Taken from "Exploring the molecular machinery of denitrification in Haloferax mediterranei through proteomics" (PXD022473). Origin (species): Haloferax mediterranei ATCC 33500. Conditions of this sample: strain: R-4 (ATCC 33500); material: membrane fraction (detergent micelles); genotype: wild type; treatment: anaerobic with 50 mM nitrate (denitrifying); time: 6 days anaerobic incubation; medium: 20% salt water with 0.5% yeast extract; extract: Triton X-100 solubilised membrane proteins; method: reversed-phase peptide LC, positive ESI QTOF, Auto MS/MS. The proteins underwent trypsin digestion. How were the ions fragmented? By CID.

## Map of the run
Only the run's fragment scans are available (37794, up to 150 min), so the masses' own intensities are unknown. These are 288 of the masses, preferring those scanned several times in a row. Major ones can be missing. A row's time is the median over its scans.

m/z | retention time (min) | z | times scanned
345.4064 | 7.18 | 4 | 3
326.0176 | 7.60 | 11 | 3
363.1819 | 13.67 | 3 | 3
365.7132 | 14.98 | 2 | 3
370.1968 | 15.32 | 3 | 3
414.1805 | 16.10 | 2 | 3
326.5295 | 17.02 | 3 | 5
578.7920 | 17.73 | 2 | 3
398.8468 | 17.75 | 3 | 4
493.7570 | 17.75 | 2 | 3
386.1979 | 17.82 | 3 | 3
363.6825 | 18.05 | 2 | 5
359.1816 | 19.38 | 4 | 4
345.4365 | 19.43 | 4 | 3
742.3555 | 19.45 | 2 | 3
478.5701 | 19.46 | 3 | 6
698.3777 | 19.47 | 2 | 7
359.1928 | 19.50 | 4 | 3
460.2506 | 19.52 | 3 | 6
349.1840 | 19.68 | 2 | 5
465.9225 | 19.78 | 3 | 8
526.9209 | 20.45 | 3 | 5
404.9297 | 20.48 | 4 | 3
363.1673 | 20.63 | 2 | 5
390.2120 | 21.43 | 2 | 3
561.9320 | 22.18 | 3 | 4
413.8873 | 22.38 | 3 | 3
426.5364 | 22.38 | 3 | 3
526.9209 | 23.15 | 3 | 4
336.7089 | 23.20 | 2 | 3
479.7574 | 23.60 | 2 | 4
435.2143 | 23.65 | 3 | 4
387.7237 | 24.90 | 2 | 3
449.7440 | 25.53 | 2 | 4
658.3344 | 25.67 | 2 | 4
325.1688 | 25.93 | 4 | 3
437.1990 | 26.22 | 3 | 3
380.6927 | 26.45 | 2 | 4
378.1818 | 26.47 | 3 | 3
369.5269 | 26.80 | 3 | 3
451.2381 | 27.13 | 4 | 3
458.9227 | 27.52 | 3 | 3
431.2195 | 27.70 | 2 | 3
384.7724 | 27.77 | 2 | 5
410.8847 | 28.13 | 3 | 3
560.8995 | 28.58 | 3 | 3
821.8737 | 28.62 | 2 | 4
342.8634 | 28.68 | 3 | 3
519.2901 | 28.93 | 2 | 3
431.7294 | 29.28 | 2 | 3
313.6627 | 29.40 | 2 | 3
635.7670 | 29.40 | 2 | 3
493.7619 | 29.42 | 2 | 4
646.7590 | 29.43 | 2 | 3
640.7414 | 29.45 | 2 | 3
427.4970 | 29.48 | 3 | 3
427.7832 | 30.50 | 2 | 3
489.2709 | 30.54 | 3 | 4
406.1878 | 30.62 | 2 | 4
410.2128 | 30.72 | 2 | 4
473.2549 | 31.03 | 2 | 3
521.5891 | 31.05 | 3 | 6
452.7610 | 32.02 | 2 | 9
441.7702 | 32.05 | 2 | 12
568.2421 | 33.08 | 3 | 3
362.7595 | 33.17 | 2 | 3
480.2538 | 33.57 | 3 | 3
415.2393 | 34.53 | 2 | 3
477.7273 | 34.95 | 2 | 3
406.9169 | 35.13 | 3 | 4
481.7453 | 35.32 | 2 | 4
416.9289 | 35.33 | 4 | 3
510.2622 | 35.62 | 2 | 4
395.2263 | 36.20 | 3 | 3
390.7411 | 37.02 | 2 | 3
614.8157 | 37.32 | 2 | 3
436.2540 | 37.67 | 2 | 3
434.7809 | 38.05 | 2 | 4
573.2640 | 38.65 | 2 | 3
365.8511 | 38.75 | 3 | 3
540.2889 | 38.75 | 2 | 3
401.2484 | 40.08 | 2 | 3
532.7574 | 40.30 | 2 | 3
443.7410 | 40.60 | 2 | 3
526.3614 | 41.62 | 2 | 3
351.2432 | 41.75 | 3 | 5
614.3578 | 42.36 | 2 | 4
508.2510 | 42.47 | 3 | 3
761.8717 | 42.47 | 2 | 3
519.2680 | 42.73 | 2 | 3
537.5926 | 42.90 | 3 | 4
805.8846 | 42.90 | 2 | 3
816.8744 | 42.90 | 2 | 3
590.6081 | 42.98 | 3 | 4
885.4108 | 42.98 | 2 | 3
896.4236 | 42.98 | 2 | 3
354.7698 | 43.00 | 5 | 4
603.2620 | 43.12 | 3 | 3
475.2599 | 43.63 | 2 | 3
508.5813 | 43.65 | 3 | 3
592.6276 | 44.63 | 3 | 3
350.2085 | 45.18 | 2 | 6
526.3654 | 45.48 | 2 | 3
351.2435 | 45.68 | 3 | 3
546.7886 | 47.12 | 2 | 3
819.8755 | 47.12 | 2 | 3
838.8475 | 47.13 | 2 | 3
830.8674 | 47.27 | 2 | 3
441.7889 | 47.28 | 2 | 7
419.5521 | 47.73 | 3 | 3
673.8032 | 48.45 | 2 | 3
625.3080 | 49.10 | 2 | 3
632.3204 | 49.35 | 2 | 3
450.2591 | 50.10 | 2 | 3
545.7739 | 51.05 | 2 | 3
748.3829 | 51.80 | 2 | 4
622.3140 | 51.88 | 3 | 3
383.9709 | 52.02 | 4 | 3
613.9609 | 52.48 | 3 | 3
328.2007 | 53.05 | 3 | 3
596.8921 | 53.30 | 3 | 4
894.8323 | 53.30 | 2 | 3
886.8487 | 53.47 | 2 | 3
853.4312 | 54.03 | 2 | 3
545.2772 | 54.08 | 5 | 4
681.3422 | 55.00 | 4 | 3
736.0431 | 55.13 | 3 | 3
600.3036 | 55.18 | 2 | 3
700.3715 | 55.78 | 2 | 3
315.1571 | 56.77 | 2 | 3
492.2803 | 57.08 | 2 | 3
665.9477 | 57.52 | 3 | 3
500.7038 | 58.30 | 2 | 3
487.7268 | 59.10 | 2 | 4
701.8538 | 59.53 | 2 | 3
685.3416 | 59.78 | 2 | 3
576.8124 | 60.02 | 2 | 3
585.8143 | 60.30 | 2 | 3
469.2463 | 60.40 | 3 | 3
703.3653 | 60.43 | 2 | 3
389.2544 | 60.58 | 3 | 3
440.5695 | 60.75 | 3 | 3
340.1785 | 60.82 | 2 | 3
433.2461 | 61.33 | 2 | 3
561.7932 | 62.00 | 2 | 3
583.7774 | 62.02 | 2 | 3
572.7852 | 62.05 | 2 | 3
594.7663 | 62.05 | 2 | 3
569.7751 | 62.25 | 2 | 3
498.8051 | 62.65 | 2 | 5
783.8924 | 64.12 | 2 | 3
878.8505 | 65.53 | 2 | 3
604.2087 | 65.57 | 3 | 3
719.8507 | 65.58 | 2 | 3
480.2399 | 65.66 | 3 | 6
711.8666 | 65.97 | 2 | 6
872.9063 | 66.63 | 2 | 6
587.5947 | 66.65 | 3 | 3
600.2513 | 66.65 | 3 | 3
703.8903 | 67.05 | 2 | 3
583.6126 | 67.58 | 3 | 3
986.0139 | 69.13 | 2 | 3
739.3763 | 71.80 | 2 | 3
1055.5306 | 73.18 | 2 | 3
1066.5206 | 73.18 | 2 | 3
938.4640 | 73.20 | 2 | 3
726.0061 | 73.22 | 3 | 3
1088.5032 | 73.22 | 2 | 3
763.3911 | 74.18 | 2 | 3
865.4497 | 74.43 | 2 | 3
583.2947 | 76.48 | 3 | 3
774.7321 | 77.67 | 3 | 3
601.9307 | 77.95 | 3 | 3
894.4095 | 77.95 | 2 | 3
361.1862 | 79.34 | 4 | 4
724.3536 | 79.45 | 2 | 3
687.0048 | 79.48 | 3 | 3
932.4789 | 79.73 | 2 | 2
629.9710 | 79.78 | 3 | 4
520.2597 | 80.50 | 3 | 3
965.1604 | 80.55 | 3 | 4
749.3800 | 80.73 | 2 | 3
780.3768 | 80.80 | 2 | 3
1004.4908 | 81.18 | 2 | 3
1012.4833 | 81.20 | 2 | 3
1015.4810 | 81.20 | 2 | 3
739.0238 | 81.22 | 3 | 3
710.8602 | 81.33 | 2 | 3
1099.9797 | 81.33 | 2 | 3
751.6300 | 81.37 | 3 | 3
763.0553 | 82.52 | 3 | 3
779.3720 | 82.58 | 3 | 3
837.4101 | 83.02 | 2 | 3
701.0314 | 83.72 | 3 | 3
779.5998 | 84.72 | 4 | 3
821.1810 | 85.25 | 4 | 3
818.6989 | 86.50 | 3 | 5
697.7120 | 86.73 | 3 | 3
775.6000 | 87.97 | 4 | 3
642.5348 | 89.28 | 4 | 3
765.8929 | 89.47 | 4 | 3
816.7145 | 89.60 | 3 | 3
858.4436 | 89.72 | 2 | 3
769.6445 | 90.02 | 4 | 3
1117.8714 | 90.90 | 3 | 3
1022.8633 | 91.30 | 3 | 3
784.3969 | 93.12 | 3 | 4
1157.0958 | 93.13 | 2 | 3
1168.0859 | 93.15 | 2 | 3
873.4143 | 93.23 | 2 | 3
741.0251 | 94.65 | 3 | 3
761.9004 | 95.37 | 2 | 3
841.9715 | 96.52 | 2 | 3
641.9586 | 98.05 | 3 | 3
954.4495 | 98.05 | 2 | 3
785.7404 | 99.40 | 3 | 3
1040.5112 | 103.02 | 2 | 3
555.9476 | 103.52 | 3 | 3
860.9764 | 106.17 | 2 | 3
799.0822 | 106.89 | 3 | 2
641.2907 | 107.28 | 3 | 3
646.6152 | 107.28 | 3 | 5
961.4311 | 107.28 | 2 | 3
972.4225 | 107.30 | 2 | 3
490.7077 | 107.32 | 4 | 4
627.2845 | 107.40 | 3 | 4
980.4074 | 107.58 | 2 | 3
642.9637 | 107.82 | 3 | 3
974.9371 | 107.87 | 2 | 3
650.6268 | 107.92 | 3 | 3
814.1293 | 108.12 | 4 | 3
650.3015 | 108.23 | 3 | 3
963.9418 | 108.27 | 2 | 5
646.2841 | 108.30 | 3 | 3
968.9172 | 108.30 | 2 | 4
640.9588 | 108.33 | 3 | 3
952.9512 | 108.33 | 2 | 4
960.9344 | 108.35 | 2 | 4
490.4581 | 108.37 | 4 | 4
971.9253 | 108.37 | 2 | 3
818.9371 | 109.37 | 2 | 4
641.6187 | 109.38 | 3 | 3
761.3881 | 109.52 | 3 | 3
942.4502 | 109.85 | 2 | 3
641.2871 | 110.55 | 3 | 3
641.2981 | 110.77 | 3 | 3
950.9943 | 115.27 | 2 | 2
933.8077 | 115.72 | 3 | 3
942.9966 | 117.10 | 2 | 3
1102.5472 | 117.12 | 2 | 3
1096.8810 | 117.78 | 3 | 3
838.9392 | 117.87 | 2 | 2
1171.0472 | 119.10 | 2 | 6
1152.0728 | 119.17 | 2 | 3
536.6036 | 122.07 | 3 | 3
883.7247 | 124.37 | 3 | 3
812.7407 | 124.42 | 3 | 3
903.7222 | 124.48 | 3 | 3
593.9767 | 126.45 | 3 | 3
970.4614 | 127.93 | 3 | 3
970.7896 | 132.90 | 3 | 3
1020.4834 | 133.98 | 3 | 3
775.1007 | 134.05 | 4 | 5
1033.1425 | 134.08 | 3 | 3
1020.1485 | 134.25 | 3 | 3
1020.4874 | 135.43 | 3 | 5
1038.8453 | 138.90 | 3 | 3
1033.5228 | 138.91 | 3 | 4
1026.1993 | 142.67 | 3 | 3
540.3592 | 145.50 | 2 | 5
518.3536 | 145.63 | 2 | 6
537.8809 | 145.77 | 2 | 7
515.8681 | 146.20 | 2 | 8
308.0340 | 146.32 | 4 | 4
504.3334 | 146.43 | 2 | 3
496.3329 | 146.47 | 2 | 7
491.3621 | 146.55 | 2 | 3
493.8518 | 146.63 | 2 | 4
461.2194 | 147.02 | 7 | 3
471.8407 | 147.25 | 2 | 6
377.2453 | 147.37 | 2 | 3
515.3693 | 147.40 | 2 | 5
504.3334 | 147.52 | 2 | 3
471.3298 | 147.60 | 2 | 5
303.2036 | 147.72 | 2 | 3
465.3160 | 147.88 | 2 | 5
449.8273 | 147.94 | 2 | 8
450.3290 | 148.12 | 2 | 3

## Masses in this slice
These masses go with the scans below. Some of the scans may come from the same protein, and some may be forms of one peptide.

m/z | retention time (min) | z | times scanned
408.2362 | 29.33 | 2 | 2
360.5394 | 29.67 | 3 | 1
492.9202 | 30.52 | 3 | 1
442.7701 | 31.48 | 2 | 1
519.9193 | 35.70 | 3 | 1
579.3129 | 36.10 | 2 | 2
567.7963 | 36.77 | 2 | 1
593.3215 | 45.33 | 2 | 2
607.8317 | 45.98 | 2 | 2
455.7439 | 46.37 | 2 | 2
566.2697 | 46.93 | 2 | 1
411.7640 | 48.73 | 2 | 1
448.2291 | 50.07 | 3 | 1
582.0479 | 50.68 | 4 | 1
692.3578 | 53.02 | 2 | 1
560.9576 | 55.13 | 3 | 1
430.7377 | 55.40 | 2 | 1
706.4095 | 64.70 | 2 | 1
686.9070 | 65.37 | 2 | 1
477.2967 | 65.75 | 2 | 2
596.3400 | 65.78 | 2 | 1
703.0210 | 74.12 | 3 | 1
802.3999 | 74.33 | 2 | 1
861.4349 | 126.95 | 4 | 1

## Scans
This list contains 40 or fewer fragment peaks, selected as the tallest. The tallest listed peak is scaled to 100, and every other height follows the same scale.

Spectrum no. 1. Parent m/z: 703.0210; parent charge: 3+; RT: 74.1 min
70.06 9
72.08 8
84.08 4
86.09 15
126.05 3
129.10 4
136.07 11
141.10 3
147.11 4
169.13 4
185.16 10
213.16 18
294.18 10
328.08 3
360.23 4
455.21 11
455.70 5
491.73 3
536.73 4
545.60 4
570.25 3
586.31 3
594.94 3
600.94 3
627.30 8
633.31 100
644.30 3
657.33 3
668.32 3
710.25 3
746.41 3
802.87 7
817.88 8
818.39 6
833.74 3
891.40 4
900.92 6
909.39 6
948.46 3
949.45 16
Candidate: VLLFPDTYTNYNHPEVGK (60%)
Matched peaks: {"Imm-P": 70.06, "Imm-V": 72.08, "Imm-K-NH3": 84.08, "Imm-L/I": 86.09, "y1-H2O": 129.10, "Imm-Y": 136.07, "y1": 147.11, "a2": 185.16, "b2": 213.16, "y14++": 817.88, "y15++": 891.40}

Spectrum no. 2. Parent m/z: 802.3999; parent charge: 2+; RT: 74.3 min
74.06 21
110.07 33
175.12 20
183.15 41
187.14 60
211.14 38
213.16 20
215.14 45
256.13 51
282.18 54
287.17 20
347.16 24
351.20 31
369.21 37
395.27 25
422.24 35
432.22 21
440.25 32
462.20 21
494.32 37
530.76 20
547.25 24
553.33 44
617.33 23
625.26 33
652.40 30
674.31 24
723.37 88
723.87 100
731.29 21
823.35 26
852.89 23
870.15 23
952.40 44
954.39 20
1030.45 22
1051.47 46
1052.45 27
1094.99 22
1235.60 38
Candidate: SAPIALVEFEDEQR (99%)
Matched peaks: {"y1": 175.12, "internal PI-CO": 183.15, "internal PI": 211.14, "internal LV": 213.16, "b3": 256.13, "internal API": 282.18, "b4": 369.21, "internal PIAL": 395.27, "b5-H2O": 422.24, "y3": 432.22, "b5": 440.25, "y4": 547.25, "b6": 553.33, "b7": 652.40, "y12++": 723.37, "y12++ 13C": 723.87, "y6": 823.35, "y7": 952.40, "y8": 1051.47, "y10": 1235.60}

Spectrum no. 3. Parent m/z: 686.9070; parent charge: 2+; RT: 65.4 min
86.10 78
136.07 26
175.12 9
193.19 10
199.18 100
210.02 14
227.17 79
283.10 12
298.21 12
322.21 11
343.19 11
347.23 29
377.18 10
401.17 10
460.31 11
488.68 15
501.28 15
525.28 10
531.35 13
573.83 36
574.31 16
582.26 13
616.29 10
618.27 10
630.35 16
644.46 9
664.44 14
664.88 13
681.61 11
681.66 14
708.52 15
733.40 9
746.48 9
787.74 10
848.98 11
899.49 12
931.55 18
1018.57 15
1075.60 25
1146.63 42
Candidate: LLAGSEGTLAIVTK (99%)
Matched peaks: {"Imm-L/I": 86.10, "a2": 199.18, "b2": 227.17, "b3": 298.21, "y3": 347.23, "y4": 460.31, "y10-NH3++": 501.28, "y5": 531.35, "y12++": 573.83, "y13++": 630.35, "y9": 931.55, "y10": 1018.57, "y11": 1075.60, "y12": 1146.63}

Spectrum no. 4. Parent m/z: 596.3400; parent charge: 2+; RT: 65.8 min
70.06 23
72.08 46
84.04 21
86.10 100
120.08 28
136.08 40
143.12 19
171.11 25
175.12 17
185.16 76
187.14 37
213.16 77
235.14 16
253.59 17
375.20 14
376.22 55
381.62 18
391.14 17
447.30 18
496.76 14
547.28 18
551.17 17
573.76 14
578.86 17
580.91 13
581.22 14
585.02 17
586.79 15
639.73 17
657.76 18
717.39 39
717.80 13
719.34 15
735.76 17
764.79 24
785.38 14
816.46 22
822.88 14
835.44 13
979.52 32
Candidate: LVYVGLDGSLR (99%)
Matched peaks: {"Imm-L/I": 86.10, "Imm-Y": 136.08, "internal GL-CO": 143.12, "internal GL": 171.11, "y1": 175.12, "a2": 185.16, "b2": 213.16, "b3": 376.22, "y5": 547.28, "y7": 717.39, "y8": 816.46, "y9": 979.52}

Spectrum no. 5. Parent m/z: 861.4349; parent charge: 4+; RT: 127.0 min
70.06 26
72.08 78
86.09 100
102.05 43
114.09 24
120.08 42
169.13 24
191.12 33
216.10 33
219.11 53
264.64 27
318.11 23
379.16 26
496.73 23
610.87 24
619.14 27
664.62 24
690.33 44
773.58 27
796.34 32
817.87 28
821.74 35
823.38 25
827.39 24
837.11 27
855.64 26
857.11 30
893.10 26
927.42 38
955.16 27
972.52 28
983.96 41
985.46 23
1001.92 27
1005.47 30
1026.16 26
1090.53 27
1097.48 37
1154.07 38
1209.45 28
Candidate: AFSSGMGAINTVLNLLEAGDHVVAGNDVYGGTHR (60%)
Matched peaks: {"Imm-V": 72.08, "Imm-L/I": 86.09, "Imm-E": 102.05, "Imm-F": 120.08, "a2": 191.12, "b2": 219.11, "internal FSSG": 379.16, "y6": 690.33, "y16++": 827.39, "y18++": 927.42, "y19++": 983.96, "b22-H2O++": 1090.53, "y22++": 1154.07}

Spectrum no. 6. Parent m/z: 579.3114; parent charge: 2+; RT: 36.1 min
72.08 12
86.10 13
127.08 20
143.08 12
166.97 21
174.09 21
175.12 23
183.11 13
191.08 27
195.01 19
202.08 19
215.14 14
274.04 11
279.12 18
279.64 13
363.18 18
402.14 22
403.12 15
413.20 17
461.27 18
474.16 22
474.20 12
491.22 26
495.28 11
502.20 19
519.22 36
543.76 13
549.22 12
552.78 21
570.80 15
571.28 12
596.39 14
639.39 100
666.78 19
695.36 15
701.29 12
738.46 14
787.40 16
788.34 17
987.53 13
Candidate: VATVVNVDGAGR (30%)
Matched peaks: {"Imm-V": 72.08, "y1": 175.12, "parent-NH3++": 570.80, "y8": 787.40, "y10": 987.53}

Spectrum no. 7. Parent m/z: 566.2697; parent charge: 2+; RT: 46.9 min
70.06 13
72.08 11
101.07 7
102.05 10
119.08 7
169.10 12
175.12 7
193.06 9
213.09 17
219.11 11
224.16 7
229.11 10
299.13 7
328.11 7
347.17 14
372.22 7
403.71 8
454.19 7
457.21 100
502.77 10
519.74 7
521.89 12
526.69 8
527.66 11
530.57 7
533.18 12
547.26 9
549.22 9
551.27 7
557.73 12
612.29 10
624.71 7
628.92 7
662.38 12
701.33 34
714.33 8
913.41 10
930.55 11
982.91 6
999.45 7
Candidate: FAPDPAWGDR (90%)
Matched peaks: {"Imm-P": 70.06, "b2": 219.11, "y3": 347.17, "y8++": 457.21, "y6": 701.33, "y8": 913.41}

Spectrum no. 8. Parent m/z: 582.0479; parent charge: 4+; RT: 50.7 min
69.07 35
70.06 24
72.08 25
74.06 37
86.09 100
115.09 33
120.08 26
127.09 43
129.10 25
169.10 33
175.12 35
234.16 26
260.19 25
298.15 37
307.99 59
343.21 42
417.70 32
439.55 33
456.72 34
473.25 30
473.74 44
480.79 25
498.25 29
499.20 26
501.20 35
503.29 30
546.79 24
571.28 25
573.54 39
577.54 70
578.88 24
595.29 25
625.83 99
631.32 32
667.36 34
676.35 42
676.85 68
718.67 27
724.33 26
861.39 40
Candidate: K[Carbamyl]SEEKDTITGTVVGIEHDPAR (25%); alternatively KSEEK[Carbamyl]DTITGTVVGIEHDPAR (10%)
Matched peaks (best match): {"Imm-P": 70.06, "Imm-V": 72.08, "Imm-T": 74.06, "Imm-L/I": 86.09, "internal PA": 169.10, "y1": 175.12, "y5++": 298.15, "y3": 343.21, "y10++": 546.79, "parent-H2O++++": 577.54, "y5": 595.29, "y12++": 625.83, "y13-H2O++": 667.36, "y13++": 676.35, "y13++ 13C": 676.85, "y6": 724.33, "b7": 861.39}

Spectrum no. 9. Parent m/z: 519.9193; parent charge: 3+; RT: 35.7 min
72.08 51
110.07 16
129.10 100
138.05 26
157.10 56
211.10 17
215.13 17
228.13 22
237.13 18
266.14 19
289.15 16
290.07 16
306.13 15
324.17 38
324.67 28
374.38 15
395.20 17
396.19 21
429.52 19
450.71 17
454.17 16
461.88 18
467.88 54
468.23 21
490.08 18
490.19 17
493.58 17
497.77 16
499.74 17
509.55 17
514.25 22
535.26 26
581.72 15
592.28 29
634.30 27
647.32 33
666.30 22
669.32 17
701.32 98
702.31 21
Candidate: GVAM[Oxidation]NAVDHPFGGGGR (90%)
Matched peaks: {"Imm-V": 72.08, "Imm-H": 110.07, "a2": 129.10, "b2": 157.10, "b3": 228.13, "y7++": 324.17, "y14+++": 467.88, "y10++": 499.74, "y11++": 535.26, "y12++": 592.28, "y7": 647.32, "y14-CH4SO++": 669.32, "y14++": 701.32}

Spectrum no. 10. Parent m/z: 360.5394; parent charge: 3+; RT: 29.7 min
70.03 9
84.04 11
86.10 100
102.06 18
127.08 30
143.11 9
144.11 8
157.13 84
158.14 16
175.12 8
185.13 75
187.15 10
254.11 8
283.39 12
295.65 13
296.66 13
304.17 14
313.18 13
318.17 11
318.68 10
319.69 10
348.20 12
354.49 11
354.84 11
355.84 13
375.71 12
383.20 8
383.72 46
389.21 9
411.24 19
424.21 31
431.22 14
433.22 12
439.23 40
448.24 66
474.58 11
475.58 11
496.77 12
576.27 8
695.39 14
Candidate: ALEAANVHVR (99%)
Matched peaks: {"Imm-L/I": 86.10, "Imm-E": 102.06, "a2": 157.13, "y1": 175.12, "b2": 185.13, "y5-NH3++": 304.17, "y6++": 348.20, "y7++": 383.72, "y3": 411.24, "y8-H2O++": 439.23, "y8++": 448.24, "y6": 695.39}

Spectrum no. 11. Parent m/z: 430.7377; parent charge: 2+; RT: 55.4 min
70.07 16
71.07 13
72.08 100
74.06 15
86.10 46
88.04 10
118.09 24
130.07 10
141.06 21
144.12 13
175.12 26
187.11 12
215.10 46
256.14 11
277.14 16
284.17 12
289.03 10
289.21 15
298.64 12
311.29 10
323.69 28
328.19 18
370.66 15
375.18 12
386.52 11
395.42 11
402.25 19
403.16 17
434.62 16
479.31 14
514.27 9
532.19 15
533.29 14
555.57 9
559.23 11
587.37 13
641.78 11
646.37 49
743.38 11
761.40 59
Candidate: VDLMNLR (99%)
Matched peaks: {"Imm-V": 72.08, "Imm-L/I": 86.10, "y1": 175.12, "a2": 187.11, "b2": 215.10, "y5++": 323.69, "b3": 328.19, "y3": 402.25, "y4": 533.29, "y5": 646.37, "y6-H2O": 743.38, "y6": 761.40}

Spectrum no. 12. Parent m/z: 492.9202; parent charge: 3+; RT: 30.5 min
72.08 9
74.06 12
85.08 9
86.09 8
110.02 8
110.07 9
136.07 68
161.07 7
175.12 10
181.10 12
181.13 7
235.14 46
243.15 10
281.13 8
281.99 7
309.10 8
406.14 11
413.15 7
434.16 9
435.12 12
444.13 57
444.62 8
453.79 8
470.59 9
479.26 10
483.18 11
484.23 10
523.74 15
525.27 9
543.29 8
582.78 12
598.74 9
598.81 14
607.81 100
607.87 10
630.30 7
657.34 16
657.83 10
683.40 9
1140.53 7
Candidate: YVESDRPSGPTLR (90%)
Matched peaks: {"Imm-V": 72.08, "Imm-T": 74.06, "Imm-L/I": 86.09, "Imm-Y": 136.07, "y1": 175.12, "a2": 235.14, "y10++": 543.29, "y11-H2O++": 598.81, "y11++": 607.81, "y12++": 657.34}

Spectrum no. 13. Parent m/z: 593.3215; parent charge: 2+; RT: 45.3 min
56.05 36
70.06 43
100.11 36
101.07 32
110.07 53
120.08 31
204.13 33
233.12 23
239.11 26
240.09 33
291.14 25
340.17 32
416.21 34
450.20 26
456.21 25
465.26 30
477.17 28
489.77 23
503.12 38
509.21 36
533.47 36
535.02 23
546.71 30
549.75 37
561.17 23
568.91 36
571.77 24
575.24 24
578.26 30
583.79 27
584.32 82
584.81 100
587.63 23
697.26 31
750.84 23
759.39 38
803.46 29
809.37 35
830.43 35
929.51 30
Candidate: QQVANLIEDR (90%)
Matched peaks: {"a1": 101.07, "b2-H2O": 239.11, "b2-NH3": 240.09, "y8++": 465.26, "parent-H2O++": 584.32, "parent-NH3++": 584.81, "y6": 759.39, "y7": 830.43, "y8": 929.51}

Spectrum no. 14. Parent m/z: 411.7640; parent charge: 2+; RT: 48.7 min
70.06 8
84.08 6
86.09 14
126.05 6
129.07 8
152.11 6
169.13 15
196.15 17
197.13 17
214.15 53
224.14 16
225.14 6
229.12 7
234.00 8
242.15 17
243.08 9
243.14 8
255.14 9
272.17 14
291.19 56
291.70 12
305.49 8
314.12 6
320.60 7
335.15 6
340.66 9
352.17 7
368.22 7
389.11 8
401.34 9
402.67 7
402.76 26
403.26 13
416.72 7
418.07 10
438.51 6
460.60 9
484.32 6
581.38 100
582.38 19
Candidate: QIPVLPR (90%)
Matched peaks: {"Imm-P": 70.06, "Imm-L/I": 86.09, "internal PV": 197.13, "a2": 214.15, "b2-H2O": 224.14, "b2": 242.15, "y2-NH3": 255.14, "y2": 272.17, "y5++": 291.19, "parent-H2O++": 402.76, "y4": 484.32, "y5": 581.38}

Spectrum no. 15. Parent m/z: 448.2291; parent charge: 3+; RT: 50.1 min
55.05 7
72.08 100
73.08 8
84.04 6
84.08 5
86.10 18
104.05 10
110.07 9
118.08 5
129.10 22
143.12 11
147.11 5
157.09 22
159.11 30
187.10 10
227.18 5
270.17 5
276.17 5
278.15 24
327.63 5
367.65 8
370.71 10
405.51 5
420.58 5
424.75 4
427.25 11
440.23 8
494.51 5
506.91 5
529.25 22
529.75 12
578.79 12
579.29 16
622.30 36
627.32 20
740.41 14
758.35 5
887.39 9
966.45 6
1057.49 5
Candidate: VSVGIEHIDDMK (99%)
Matched peaks: {"Imm-V": 72.08, "Imm-V 13C": 73.08, "Imm-L/I": 86.10, "Imm-M": 104.05, "Imm-H": 110.07, "y1-H2O": 129.10, "y1": 147.11, "a2": 159.11, "y2": 278.15, "y9++": 529.25, "y10++": 578.79, "y10++ 13C": 579.29, "y11++": 622.30, "y6": 758.35, "y7": 887.39, "y9": 1057.49}

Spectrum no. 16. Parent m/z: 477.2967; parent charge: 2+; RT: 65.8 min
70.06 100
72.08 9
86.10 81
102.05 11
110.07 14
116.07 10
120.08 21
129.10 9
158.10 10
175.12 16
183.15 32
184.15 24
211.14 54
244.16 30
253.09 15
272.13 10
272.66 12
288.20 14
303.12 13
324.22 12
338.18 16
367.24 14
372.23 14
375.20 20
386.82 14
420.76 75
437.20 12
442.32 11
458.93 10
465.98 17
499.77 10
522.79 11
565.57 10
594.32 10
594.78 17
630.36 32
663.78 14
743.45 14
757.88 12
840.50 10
Candidate: LPIGVVMPK (99%)
Matched peaks: {"Imm-P": 70.06, "Imm-V": 72.08, "Imm-L/I": 86.10, "a2": 183.15, "b2": 211.14, "y2": 244.16, "b3": 324.22, "y7++": 372.23, "y3": 375.20, "y8++": 420.76, "y6": 630.36, "y7": 743.45, "y8": 840.50}

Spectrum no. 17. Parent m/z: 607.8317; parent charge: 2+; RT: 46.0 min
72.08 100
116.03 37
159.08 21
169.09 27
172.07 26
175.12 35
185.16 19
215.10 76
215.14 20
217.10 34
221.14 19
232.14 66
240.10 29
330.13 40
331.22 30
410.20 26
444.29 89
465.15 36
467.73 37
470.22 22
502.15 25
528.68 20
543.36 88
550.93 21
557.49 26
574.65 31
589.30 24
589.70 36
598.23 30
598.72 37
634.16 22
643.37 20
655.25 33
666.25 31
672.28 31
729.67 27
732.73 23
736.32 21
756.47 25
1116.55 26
Candidate: VDDENVVLVGR (90%)
Matched peaks: {"Imm-V": 72.08, "y1": 175.12, "b2": 215.10, "y2": 232.14, "b3": 330.13, "y4": 444.29, "y5": 543.36, "b6-NH3": 655.25, "b6": 672.28, "y7": 756.47}

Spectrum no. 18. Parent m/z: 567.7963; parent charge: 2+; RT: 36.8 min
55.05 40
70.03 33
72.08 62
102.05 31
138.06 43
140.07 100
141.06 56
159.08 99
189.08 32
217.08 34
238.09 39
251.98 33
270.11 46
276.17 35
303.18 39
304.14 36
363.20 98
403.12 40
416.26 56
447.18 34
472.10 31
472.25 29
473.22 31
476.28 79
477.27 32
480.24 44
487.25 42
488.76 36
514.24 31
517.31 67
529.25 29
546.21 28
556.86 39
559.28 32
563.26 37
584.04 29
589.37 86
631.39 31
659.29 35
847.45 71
Candidate: ASEEEILSTR (90%)
Matched peaks: {"b2-H2O": 141.06, "b2": 159.08, "internal SE": 217.08, "b3-H2O": 270.11, "y2": 276.17, "y3": 363.20, "y4": 476.28, "y8-NH3++": 480.24, "b5": 546.21, "y5": 589.37, "b6": 659.29, "y7": 847.45}

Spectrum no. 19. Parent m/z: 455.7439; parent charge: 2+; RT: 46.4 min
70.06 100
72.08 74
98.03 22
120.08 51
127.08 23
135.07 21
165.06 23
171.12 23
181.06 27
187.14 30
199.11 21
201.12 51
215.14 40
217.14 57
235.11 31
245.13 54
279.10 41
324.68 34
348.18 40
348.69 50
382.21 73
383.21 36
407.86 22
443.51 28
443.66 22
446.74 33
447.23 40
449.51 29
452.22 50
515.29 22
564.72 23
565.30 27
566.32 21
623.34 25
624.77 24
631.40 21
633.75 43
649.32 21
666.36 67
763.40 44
Candidate: FPTIYNR (95%)
Matched peaks: {"Imm-P": 70.06, "Imm-F": 120.08, "internal TI-CO": 187.14, "internal PT": 199.11, "internal TI": 215.14, "a2": 217.14, "b2": 245.13, "y5-H2O++": 324.68, "y6++": 382.21, "parent-H2O++": 446.74, "parent-NH3++": 447.23, "y3": 452.22, "y4": 565.30, "y5-NH3": 649.32, "y5": 666.36, "y6": 763.40}

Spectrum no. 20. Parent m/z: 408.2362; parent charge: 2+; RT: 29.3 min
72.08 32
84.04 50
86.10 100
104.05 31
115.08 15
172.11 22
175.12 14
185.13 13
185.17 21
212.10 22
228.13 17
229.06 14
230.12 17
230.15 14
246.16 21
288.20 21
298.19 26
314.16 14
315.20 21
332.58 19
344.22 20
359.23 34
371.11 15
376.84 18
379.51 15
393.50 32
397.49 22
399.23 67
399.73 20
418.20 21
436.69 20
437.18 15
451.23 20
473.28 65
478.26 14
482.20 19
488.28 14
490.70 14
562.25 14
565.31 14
Candidate: AGTINLAR (90%)
Matched peaks: {"Imm-L/I": 86.10, "y1": 175.12, "b3-H2O": 212.10, "b3": 230.12, "y2": 246.16, "y6++": 344.22, "parent-H2O++": 399.23, "parent-NH3++": 399.73, "y4": 473.28}

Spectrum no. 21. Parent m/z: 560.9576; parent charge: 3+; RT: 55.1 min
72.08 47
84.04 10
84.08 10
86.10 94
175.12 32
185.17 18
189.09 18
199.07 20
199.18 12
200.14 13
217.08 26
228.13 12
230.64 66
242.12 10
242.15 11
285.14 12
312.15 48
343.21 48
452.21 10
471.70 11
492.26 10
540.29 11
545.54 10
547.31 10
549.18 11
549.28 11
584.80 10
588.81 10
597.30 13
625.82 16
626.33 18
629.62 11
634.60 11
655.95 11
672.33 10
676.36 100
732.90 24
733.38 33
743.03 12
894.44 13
Candidate: DTITGTVVGIEHDPAR (90%)
Matched peaks: {"Imm-V": 72.08, "Imm-E-H2O": 84.04, "Imm-L/I": 86.10, "y1": 175.12, "a2": 189.09, "b2-H2O": 199.07, "b2": 217.08, "b3-H2O": 312.15, "y3": 343.21, "y12++": 625.82, "y14++": 732.90, "y8": 894.44}

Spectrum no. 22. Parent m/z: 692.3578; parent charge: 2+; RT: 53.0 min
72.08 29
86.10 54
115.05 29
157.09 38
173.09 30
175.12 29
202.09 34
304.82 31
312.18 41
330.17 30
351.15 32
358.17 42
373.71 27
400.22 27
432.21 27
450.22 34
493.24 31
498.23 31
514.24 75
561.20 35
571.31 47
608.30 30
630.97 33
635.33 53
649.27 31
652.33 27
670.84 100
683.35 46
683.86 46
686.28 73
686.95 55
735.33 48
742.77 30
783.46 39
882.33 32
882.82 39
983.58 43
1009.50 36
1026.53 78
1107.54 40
Candidate: [Carbamyl]-ASGVSAQLLSHDR (25%)
Matched peaks: {"Imm-V": 72.08, "Imm-L/I": 86.10, "b1": 115.05, "b2": 202.09, "b4": 358.17, "internal SAQL": 400.22, "b6-H2O": 498.23, "y4": 514.24, "y12++": 635.33, "parent-H2O++": 683.35, "y9-NH3": 1009.50, "y9": 1026.53}

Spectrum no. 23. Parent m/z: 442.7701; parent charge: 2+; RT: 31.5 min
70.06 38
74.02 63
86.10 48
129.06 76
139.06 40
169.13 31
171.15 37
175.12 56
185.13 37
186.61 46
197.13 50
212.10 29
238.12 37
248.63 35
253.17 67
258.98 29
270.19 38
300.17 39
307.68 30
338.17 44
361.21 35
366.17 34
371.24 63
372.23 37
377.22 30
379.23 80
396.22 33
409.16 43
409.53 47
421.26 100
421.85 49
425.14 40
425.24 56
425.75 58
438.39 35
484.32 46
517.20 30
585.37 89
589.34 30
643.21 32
Candidate: GAK[Carbamyl]TLPVR (85%)
Matched peaks: {"Imm-P": 70.06, "Imm-L/I": 86.10, "b2": 129.06, "y1": 175.12, "b3": 300.17, "y3": 371.24, "y4": 484.32, "y5": 585.37}

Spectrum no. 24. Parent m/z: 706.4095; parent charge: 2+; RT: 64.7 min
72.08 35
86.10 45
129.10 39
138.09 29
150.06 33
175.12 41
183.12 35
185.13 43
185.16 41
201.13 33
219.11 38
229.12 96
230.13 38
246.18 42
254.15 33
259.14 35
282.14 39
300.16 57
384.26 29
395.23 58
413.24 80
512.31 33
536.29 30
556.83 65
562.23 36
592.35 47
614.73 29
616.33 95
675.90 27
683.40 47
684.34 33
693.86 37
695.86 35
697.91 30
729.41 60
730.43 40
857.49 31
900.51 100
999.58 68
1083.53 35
Candidate: EVAIVK[Carbamyl]LPSGEVK (90%)
Matched peaks: {"Imm-V": 72.08, "Imm-L/I": 86.10, "y1-H2O": 129.10, "internal AI": 185.13, "b2": 229.12, "y2": 246.18, "b3-H2O": 282.14, "b3": 300.16, "internal IVK[Carbamyl]": 384.26, "b4-H2O": 395.23, "b4": 413.24, "b5": 512.31, "y10++": 556.83, "y11++": 592.35, "y6": 616.33, "b6": 683.40, "parent-NH3++": 697.91, "y7": 729.41, "y8": 900.51, "y9": 999.58}

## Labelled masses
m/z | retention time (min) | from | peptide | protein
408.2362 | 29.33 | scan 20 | AGTINLAR | glcD
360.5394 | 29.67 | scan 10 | ALEAANVHVR | glcD
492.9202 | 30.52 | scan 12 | YVESDRPSGPTLR | amy5
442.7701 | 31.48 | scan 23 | GAK[Carbamyl]TLPVR | metC
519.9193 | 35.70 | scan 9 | GVAM[Oxidation]NAVDHPFGGGGR | rpl2P
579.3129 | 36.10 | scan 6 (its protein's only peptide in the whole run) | VATVVNVDGAGR (only a guess) | iap, if the peptide is right (rests on one peptide)
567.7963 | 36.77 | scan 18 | ASEEEILSTR | glcD
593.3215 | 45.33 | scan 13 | QQVANLIEDR | glcD
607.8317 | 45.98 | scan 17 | VDDENVVLVGR | amy5
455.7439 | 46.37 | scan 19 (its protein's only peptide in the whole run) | FPTIYNR | mnhG (rests on one peptide)
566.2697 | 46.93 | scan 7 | FAPDPAWGDR | glcD
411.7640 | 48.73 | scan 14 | QIPVLPR | glcD
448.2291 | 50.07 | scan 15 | VSVGIEHIDDMK | metC
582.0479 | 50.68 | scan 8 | K[Carbamyl]SEEKDTITGTVVGIEHDPAR (only a guess) | rpl2P, if the peptide is right
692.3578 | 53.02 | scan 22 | [Carbamyl]-ASGVSAQLLSHDR (only a guess) | rpl2P, if the peptide is right
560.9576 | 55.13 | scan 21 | DTITGTVVGIEHDPAR | rpl2P
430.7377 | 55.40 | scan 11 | VDLMNLR | amy5
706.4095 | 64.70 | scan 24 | EVAIVK[Carbamyl]LPSGEVK | rpl2P
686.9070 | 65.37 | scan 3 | LLAGSEGTLAIVTK | glcD
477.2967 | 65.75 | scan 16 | LPIGVVMPK | glcD
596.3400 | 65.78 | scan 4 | LVYVGLDGSLR | amy5
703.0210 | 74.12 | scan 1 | VLLFPDTYTNYNHPEVGK (uncertain) | glcD, if the peptide is right
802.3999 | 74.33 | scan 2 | SAPIALVEFEDEQR | rpl2P
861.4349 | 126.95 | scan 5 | AFSSGMGAINTVLNLLEAGDHVVAGNDVYGGTHR (uncertain) | metC, if the peptide is right

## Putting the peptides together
- Scans 2, 9, 21 and 24: 4 peptides of Large ribosomal subunit protein uL2 (rpl2P, I3R7Q6). These scans cover residues 37-66, 134-146 and 191-206 of its 241 residues. Scans 8 and 22 may belong here too.
- Scans 3, 7, 10, 13, 14, 16, 18 and 20: 8 peptides of D-lactate dehydrogenase (cytochrome) (glcD, I3R5I3). These scans cover residues 62-70, 86-92, 150-159, 278-299, 385-394, 640-649 and 814-823 of its 1026 residues. Scan 1 may belong here too.
- Scans 4, 11, 12 and 17: 4 peptides of Glucoamylase (amy5, I3R5J7). These scans cover residues 36-46, 737-743, 930-940 and 1425-1437 of its 1511 residues.
- Scans 15 and 23: 2 peptides of Cystathionine gamma-synthase (metC, I3R878). These scans cover residues 246-253 and 364-375 of its 386 residues. Scan 5 may belong here too.